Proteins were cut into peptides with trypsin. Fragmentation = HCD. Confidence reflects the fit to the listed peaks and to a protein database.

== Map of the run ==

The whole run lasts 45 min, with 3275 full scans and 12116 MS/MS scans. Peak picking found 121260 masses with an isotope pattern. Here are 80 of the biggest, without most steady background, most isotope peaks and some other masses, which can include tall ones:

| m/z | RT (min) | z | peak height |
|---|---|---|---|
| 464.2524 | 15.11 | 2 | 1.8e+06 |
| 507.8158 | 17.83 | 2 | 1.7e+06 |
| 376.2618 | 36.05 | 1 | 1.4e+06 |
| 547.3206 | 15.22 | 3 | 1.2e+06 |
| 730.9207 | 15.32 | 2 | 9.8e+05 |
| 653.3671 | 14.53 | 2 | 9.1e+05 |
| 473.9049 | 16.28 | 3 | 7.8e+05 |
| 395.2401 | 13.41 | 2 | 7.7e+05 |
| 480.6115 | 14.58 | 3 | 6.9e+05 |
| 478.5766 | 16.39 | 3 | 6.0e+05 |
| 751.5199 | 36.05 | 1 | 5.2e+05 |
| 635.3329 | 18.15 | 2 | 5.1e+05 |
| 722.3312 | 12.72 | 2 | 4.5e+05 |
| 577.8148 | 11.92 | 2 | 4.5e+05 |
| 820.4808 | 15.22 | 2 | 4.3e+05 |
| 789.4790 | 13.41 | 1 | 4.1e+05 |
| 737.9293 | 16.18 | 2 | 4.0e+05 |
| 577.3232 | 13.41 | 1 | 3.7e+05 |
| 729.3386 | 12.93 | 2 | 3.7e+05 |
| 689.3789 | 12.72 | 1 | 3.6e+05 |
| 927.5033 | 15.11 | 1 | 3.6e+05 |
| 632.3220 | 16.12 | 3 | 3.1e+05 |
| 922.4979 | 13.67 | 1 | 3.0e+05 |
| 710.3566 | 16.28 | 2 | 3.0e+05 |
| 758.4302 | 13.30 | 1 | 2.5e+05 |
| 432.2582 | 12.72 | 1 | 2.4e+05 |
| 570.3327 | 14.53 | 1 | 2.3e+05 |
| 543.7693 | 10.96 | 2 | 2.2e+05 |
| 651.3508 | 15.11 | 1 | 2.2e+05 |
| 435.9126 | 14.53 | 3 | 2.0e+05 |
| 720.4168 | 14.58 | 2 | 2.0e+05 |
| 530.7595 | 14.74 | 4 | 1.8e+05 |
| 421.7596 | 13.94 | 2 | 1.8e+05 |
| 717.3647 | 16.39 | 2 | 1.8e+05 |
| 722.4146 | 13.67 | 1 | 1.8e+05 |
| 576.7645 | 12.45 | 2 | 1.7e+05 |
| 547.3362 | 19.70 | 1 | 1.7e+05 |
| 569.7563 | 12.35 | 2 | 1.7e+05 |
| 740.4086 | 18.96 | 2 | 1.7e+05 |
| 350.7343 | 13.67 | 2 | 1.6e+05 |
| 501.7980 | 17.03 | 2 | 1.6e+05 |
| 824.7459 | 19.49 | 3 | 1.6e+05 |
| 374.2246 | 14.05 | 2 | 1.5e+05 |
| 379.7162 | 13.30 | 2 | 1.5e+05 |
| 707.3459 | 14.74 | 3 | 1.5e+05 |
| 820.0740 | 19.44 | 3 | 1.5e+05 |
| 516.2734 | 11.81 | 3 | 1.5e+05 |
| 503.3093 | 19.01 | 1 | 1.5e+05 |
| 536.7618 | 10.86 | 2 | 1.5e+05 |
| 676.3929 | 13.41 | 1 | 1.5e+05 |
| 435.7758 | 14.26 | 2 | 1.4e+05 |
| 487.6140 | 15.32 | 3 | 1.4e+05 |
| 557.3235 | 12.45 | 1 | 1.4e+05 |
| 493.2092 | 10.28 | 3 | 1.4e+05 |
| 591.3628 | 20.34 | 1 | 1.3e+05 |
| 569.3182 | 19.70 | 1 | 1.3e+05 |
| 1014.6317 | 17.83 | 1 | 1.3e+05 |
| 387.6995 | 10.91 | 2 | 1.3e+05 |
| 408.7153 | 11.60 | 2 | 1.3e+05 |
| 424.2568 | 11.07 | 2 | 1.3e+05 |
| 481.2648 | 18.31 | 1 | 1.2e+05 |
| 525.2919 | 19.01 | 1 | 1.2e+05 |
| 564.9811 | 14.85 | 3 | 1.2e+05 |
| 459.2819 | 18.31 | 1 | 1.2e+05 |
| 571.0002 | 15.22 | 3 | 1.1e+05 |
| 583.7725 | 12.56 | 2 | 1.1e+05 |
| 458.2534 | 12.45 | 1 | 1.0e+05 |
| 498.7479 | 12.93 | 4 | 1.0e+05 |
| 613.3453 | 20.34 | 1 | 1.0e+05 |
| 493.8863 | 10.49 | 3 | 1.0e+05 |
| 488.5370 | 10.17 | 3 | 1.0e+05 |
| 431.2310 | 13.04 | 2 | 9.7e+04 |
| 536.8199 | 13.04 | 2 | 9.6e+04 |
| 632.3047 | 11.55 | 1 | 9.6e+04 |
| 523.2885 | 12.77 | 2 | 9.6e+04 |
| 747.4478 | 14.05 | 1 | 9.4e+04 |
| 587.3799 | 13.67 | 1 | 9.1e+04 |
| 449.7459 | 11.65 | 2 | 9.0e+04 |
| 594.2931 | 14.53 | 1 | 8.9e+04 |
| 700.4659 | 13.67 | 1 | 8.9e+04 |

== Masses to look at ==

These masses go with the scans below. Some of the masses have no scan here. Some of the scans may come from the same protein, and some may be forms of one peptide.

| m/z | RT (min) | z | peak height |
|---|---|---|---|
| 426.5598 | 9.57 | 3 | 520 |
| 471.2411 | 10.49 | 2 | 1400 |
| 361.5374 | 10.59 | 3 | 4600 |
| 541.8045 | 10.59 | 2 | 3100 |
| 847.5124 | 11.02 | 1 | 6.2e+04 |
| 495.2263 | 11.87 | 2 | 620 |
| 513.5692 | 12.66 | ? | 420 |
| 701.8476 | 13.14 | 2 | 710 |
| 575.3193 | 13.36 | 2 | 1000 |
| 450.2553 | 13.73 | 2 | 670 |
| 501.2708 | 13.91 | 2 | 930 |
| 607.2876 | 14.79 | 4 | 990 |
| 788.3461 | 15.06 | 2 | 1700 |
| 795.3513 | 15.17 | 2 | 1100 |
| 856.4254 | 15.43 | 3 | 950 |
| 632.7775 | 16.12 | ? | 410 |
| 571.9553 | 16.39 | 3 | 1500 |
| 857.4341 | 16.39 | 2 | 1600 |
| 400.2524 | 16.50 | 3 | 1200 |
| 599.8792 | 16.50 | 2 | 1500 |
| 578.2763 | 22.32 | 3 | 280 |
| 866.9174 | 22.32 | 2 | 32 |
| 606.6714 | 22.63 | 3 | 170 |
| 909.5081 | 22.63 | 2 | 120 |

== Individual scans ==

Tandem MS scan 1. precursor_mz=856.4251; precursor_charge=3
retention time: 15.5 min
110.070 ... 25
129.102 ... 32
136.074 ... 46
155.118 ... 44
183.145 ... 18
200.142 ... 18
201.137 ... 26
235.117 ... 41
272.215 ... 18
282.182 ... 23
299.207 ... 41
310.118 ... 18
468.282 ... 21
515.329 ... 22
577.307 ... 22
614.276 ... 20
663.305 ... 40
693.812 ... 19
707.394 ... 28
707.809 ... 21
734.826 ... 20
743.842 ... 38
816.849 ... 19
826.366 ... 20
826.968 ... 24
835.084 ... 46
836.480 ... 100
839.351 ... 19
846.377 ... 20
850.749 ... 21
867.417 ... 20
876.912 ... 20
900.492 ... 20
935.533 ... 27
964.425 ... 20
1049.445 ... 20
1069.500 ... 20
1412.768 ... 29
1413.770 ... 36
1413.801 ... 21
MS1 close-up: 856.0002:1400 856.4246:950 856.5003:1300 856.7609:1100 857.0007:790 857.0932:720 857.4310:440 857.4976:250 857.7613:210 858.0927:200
Sequence: KSVDNYQEC(pam)YLAM(ox)VPSHAVVAR [35%] or none of these [65%]
Labelled peaks:
110.070: immonium H
136.074: immonium Y
468.282: y9 2+
515.329: y5
577.307: y11 2+
707.809: b11 2+
734.826: b12-NH3 2+
816.849: b13 2+
836.480: y8
850.749: parent-NH3 3+
935.533: y9
964.425: b8
1069.500: y18 2+

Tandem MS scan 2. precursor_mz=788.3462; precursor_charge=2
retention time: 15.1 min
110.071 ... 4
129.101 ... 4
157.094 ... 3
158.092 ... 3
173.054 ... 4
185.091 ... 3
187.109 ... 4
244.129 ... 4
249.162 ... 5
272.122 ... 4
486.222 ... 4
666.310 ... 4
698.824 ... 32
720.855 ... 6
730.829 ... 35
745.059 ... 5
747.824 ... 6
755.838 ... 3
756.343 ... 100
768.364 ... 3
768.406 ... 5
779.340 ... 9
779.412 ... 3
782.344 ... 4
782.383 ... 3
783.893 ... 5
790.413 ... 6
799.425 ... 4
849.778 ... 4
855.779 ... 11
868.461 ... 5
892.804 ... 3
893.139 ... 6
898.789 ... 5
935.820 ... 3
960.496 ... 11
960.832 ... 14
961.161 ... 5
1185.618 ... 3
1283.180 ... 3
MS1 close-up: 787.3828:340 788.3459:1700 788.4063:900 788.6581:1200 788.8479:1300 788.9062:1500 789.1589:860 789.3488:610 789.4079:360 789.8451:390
Sequence: DVRDYFM(ox)SC(cam)PNR [60%] or none of these [40%]
Labelled peaks:
158.092: y1-NH3
187.109: a2
486.222: b4
698.824: y11-CH4SO 2+
730.829: y11 2+
756.343: parent-CH4SO 2+
779.340: parent-H2O 2+

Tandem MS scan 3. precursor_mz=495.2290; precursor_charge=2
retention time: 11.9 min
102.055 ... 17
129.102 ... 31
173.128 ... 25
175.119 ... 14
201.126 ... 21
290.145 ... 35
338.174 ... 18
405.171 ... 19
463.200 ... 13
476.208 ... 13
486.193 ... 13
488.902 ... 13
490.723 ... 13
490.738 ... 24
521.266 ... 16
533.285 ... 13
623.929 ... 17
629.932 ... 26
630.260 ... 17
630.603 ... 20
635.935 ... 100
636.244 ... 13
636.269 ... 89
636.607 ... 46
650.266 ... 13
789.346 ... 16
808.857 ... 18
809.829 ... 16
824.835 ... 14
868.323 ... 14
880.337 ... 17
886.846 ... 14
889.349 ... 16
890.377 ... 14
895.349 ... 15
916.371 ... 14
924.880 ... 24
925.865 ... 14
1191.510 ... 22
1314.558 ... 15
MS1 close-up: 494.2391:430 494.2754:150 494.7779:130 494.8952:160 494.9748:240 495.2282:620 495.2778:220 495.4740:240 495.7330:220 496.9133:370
Sequence: VTYYC(pam)NR [40%] or none of these [60%]
Labelled peaks:
173.128: a2
175.119: y1
201.126: b2
463.200: y3
789.346: y5
890.377: y6

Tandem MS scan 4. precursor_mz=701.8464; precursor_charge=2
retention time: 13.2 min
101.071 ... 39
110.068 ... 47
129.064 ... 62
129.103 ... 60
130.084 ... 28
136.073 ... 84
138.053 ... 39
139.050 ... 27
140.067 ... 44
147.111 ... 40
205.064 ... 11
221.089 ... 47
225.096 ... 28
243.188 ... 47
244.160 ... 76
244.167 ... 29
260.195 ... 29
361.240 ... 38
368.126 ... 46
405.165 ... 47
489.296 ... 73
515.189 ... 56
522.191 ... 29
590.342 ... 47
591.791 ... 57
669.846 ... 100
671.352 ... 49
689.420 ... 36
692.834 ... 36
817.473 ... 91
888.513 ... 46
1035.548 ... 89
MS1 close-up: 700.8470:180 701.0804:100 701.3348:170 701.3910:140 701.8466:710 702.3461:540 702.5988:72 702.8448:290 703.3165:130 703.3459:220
Sequence: YGM(ox)M(ox)AQVTQTLK [99%]
Labelled peaks:
101.071: immonium Q
129.103: y1-H2O
130.084: y1-NH3
136.073: immonium Y
147.111: y1
205.064: internal-GM(ox)
221.089: b2
260.195: y2
361.240: y3
368.126: b3
489.296: y4
590.342: y5
591.791: y10 2+
689.420: y6
692.834: parent-H2O 2+
817.473: y7
888.513: y8
1035.548: y9

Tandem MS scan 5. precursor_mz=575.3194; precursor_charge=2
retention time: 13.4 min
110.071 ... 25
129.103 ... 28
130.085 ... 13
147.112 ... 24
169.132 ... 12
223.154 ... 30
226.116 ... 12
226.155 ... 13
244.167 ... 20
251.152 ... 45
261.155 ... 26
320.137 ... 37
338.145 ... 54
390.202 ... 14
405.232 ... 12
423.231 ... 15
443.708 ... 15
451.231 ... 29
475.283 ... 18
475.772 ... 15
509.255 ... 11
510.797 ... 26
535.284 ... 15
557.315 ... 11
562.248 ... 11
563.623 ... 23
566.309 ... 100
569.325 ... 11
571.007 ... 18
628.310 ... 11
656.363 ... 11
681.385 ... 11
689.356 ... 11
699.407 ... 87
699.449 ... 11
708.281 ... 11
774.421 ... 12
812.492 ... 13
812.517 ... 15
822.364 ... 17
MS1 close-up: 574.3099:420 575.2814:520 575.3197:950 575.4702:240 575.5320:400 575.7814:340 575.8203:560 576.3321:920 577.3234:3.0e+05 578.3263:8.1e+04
Sequence: EAHLPVIENK [99%]
Labelled peaks:
110.071: immonium H
129.103: y1-H2O
130.085: y1-NH3
147.112: y1
223.154: internal-HL-CO
251.152: internal-HL
261.155: y2
320.137: b3-H2O
338.145: b3
390.202: y3
451.231: b4
475.283: y8 2+
510.797: y9 2+
566.309: parent-H2O 2+
681.385: y6-H2O
699.407: y6
812.492: y7

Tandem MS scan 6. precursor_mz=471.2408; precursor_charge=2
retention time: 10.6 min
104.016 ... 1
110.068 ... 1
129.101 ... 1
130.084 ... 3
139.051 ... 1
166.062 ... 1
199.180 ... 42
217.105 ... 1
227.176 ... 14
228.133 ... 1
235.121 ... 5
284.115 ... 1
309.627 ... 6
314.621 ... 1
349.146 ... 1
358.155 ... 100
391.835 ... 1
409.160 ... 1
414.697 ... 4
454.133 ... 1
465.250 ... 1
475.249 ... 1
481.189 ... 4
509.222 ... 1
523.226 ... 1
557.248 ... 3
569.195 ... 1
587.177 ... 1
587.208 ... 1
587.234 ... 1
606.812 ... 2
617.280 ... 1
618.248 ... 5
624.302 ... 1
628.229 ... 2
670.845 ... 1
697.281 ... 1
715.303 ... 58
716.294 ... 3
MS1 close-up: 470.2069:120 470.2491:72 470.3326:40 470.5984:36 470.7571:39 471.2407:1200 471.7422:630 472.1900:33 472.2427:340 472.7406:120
Sequence: IIPHC(pam)C(cam)K [75%] or none of these [25%]
Labelled peaks:
129.101: y1-H2O
130.084: y1-NH3
199.180: a2
227.176: b2
235.121: internal-PH
309.627: y4 2+
358.155: y5 2+
414.697: y6 2+
481.189: y3
569.195: internal-PHC(pam)C(cam)
618.248: y4
715.303: y5

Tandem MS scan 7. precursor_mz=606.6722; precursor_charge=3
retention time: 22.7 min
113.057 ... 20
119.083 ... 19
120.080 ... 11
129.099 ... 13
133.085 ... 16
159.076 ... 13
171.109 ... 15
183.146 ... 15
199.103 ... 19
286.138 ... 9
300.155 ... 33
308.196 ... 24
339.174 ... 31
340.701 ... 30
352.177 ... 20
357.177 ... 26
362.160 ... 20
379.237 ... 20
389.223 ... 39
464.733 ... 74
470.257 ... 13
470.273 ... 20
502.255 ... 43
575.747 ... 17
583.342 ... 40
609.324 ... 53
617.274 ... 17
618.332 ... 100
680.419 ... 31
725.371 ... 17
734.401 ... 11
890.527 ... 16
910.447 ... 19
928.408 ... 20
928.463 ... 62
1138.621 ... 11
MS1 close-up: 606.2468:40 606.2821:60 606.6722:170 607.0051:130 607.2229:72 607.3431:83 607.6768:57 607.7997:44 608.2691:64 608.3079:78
Sequence: ADIGLLPPLPTLDPEEK [99%]
Labelled peaks:
159.076: a2
286.138: internal-DIG
300.155: b3
308.196: internal-LPP
357.177: b4
464.733: y8 2+
470.257: b5
502.255: y4
583.342: b6
609.324: y11-H2O 2+
617.274: y5
618.332: y11 2+
890.527: b9
910.447: y8-H2O
928.463: y8
1138.621: y10

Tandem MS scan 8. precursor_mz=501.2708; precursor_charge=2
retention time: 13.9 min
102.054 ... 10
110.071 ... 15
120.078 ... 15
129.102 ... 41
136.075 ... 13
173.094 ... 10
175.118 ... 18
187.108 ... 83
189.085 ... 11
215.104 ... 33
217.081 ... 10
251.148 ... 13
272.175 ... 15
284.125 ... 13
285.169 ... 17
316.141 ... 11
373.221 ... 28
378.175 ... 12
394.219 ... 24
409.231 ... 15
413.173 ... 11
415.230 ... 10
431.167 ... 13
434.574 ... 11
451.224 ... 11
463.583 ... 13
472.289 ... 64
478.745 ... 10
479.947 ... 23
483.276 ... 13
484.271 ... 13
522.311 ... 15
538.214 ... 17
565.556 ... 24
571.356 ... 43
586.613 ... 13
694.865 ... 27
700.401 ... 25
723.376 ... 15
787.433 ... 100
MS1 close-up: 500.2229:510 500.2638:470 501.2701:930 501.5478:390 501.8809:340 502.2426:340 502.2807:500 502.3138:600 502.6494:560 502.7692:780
Sequence: DVSEVVTPR [99%]
Labelled peaks:
102.054: immonium E
175.118: y1
187.108: a2
189.085: internal-SE-CO
215.104: b2
217.081: internal-SE
272.175: y2
284.125: b3-H2O
373.221: y3
394.219: y7 2+
413.173: b4-H2O
472.289: y4
571.356: y5
700.401: y6
787.433: y7

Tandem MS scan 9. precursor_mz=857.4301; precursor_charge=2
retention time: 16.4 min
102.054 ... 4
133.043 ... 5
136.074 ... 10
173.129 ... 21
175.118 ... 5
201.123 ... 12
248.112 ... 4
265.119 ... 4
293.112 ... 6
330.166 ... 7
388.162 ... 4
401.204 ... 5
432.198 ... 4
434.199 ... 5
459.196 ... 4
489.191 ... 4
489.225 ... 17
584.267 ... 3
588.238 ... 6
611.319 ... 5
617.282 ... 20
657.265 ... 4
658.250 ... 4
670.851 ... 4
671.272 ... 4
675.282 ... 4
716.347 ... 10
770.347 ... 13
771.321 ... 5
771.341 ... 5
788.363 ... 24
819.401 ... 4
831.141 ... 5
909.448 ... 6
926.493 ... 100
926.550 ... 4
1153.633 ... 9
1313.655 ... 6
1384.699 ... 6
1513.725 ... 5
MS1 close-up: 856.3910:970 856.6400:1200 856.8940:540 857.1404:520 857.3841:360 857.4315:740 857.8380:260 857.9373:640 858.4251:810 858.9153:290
Sequence: TVEAC(cam)NLPIVQGPC(cam)R [99%]
Labelled peaks:
102.054: immonium E
133.043: immonium C(cam)
173.129: a2
175.118: y1
201.123: b2
330.166: b3
401.204: b4
432.198: y3
489.225: y4
617.282: y5
657.265: b6-H2O
658.250: b6-NH3
675.282: b6
716.347: y6
770.347: b7-H2O
771.341: b7-NH3
788.363: b7
909.448: y8-NH3
926.493: y8
1153.633: y10
1313.655: y11
1384.699: y12
1513.725: y13

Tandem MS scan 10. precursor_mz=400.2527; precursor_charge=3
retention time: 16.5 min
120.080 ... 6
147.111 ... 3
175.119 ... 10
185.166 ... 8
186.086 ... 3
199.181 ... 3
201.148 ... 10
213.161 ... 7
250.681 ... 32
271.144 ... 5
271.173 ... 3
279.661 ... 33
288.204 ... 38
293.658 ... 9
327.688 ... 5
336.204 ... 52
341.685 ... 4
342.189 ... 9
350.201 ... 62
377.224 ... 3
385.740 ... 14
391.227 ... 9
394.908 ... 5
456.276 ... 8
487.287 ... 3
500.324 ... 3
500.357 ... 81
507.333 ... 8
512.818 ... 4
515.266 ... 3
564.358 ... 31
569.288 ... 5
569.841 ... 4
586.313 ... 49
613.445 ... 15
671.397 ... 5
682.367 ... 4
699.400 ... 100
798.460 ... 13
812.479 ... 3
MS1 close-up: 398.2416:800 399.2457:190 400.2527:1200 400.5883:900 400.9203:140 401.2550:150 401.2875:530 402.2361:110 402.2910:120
Sequence: ANRPFLVLIR [99%]
Labelled peaks:
120.080: immonium F
175.119: y1
185.166: internal-LV-CO
186.086: b2
201.148: y3 2+
213.161: internal-LV
250.681: y4 2+
271.173: y2-NH3
288.204: y2
293.658: b5 2+
341.685: b6-NH3 2+
342.189: b3
350.201: b6 2+
391.227: b7-NH3 2+
456.276: b8 2+
500.357: y4
507.333: y8 2+
512.818: b9 2+
564.358: y9 2+
569.288: b5-NH3
586.313: b5
613.445: y5
671.397: a6
682.367: b6-NH3
699.400: b6
798.460: b7

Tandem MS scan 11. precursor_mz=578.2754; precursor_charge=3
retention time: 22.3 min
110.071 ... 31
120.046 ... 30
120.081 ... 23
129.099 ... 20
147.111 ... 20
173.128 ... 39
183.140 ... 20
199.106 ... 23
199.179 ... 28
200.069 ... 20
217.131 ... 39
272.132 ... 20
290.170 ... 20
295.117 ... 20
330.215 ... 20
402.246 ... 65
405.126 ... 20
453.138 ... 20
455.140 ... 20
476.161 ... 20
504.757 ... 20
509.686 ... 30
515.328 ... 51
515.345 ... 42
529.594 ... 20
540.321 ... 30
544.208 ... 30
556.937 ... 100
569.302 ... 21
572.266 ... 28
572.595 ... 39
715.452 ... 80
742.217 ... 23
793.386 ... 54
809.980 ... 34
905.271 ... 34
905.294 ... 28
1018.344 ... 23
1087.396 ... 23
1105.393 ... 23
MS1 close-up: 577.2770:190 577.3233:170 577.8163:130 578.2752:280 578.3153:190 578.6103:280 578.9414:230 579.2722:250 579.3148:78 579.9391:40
Sequence: M(ox)PC(cam)AEDYLSLILNR and a sodium ion in place of a proton (+21.982 Da), position not fixed by the fragments [90%]
Labelled peaks:
120.046: a1
272.132: y2-NH3
402.246: y3
405.126: b3
476.161: b4
515.328: y4
556.937: parent-CH4SO 3+
572.266: parent-H2O 3+
572.595: parent-NH3 3+
715.452: y6
742.217: b6
793.386: y13 2+
905.271: b7
1018.344: b8
1087.396: b9-H2O
1105.393: b9

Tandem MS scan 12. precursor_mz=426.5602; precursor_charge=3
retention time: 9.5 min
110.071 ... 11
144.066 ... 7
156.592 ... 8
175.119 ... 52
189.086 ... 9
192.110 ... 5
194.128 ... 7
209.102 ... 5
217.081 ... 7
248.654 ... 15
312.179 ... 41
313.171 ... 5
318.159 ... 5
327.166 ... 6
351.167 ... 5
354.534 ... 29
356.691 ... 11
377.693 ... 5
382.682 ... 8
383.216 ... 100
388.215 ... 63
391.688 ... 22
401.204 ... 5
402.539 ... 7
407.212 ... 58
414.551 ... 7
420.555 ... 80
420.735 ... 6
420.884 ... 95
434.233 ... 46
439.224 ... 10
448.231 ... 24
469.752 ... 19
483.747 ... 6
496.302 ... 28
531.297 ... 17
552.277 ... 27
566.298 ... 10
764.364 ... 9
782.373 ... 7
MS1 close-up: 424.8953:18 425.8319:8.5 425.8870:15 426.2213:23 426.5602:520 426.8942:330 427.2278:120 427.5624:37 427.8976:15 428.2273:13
Sequence: (cam)-DKHKSEIAHR [15%] or DKH(cam)KSEIAHR [10%] or DK(cam)HKSEIAHR [5%] or none of these [70%]
Labelled peaks, assuming the first:
110.071: immonium H
156.592: y2 2+
175.119: y1
189.086: internal-SE-CO
192.110: y3 2+
209.102: internal-AH
217.081: internal-SE
248.654: y4 2+
312.179: y2
313.171: y5 2+
318.159: b5-H2O 2+
327.166: b5 2+
356.691: y6 2+
382.682: b6-H2O 2+
383.216: y3
391.688: b6 2+
420.555: parent-H2O 3+
420.735: y7 2+
420.884: parent-NH3 3+
439.224: b7-H2O 2+
448.231: b7 2+
483.747: b8 2+
496.302: y4
552.277: b9 2+
566.298: b4
764.364: b6-H2O
782.373: b6

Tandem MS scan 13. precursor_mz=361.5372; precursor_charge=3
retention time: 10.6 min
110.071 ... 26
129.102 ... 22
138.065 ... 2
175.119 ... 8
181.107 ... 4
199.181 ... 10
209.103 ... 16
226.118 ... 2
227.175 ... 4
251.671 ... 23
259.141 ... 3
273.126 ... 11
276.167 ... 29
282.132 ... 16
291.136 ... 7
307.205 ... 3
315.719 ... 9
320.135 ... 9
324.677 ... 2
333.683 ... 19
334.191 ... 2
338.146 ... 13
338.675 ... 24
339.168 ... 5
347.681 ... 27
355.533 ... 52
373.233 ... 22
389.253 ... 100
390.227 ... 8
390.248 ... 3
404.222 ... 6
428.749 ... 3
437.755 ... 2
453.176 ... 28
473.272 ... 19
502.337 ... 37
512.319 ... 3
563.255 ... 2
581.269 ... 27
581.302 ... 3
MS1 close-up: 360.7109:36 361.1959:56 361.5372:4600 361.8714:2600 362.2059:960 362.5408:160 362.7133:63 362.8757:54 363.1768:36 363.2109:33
Sequence: HAEDKLITR [99%]
Labelled peaks:
110.071: immonium H
175.119: y1
181.107: a2
199.181: internal-LI-CO
209.103: b2
227.175: internal-LI
251.671: y4 2+
259.141: y2-NH3
276.167: y2
282.132: b5-H2O 2+
291.136: b5 2+
307.205: y5-NH3 2+
315.719: y5 2+
320.135: b3-H2O
338.146: b3
338.675: b6-H2O 2+
339.168: b6-NH3 2+
347.681: b6 2+
355.533: parent-H2O 3+
373.233: y6 2+
389.253: y3
404.222: b7 2+
428.749: y7-H2O 2+
437.755: y7 2+
453.176: b4
473.272: y8 2+
502.337: y4
563.255: b5-H2O
581.269: b5

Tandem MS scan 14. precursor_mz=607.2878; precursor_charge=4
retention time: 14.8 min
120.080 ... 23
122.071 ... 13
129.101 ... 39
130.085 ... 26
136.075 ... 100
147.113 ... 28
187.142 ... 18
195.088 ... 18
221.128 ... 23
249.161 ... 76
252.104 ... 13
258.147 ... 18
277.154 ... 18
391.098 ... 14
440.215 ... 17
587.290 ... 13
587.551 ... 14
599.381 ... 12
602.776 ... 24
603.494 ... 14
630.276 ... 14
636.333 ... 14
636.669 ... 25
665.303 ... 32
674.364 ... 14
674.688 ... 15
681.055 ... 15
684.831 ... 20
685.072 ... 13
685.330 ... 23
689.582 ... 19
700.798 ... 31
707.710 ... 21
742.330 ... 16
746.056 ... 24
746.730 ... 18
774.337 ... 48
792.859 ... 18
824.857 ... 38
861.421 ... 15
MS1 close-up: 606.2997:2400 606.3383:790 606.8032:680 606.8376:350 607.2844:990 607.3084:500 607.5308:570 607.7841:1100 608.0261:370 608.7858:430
Sequence: GHGAINDLTFTEEVDM(ox)KEM(ox)EK [90%]
Labelled peaks:
120.080: immonium F
129.101: y1-H2O
130.085: y1-NH3
147.113: y1
195.088: b2
252.104: b3
258.147: y2-H2O
440.215: b9 2+
602.776: parent-H2O 4+
665.303: b7
700.798: y11 2+
742.330: y12-CH4SO 2+
774.337: y12 2+
792.859: y13-CH4SO 2+
824.857: y13 2+
861.421: b9-H2O

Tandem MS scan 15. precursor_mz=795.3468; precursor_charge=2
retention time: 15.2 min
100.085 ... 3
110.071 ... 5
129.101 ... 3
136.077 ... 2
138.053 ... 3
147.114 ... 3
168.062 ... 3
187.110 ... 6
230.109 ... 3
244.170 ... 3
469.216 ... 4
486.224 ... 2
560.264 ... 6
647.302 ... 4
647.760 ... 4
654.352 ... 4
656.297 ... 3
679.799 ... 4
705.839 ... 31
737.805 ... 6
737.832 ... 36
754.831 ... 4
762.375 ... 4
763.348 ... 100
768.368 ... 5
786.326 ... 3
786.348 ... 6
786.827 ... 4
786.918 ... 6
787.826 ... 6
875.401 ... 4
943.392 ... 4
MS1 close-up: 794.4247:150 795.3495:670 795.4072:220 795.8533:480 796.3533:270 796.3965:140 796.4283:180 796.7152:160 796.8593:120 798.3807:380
Sequence: DVRDYFM(ox)SC(pam)PNR [35%] or none of these [65%]
Labelled peaks:
136.077: immonium Y
187.110: a2
486.224: b4
560.264: y4
647.302: y5
737.832: y11 2+
763.348: parent-CH4SO 2+
786.348: parent-H2O 2+
786.827: parent-NH3 2+
943.392: b7

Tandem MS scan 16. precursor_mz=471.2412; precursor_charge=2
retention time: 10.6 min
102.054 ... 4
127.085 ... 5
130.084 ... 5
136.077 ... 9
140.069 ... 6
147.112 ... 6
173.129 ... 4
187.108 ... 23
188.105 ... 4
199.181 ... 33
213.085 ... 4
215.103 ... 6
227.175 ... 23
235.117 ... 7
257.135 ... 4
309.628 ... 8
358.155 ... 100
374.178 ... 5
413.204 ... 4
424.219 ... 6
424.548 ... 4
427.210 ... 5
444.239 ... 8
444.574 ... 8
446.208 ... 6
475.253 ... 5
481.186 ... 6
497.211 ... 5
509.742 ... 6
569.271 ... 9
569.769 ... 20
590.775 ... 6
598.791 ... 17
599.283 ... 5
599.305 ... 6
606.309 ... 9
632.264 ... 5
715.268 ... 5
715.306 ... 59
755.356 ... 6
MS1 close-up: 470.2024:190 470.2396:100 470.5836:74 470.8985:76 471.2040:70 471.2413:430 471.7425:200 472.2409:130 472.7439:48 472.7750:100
Sequence: IIPHC(pam)C(cam)K [90%]
Labelled peaks:
130.084: y1-NH3
147.112: y1
199.181: a2
227.175: b2
235.117: internal-PH
309.628: y4 2+
358.155: y5 2+
481.186: y3
715.306: y5

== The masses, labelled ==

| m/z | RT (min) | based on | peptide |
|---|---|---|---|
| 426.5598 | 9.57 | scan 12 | (cam)-DKHKSEIAHR (only a guess) |
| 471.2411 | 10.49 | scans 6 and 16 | IIPHC(pam)C(cam)K |
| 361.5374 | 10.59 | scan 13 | HAEDKLITR |
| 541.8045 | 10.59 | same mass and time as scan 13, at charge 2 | HAEDKLITR |
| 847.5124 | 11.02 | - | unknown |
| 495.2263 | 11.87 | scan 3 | VTYYC(pam)NR (only a guess) |
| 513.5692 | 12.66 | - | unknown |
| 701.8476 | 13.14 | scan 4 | YGM(ox)M(ox)AQVTQTLK |
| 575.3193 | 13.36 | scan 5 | EAHLPVIENK |
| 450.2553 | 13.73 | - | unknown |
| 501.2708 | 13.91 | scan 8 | DVSEVVTPR |
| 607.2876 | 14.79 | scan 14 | GHGAINDLTFTEEVDM(ox)KEM(ox)EK |
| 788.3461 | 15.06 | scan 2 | DVRDYFM(ox)SC(cam)PNR (uncertain) |
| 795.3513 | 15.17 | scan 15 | DVRDYFM(ox)SC(pam)PNR (only a guess) |
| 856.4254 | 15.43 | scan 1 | KSVDNYQEC(pam)YLAM(ox)VPSHAVVAR (only a guess) |
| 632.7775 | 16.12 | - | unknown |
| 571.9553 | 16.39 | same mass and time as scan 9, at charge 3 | TVEAC(cam)NLPIVQGPC(cam)R |
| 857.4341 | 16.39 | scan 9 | TVEAC(cam)NLPIVQGPC(cam)R |
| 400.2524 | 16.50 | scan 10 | ANRPFLVLIR |
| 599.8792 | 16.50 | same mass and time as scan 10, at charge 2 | ANRPFLVLIR |
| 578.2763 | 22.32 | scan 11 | M(ox)PC(cam)AEDYLSLILNR with a sodium ion in place of a proton (+21.982 Da) (unlocalised) |
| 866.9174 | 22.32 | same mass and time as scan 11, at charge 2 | M(ox)PC(cam)AEDYLSLILNR with a sodium ion in place of a proton (+21.982 Da) (unlocalised) |
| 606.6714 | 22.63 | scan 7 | ADIGLLPPLPTLDPEEK |
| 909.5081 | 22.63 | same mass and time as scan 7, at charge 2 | ADIGLLPPLPTLDPEEK |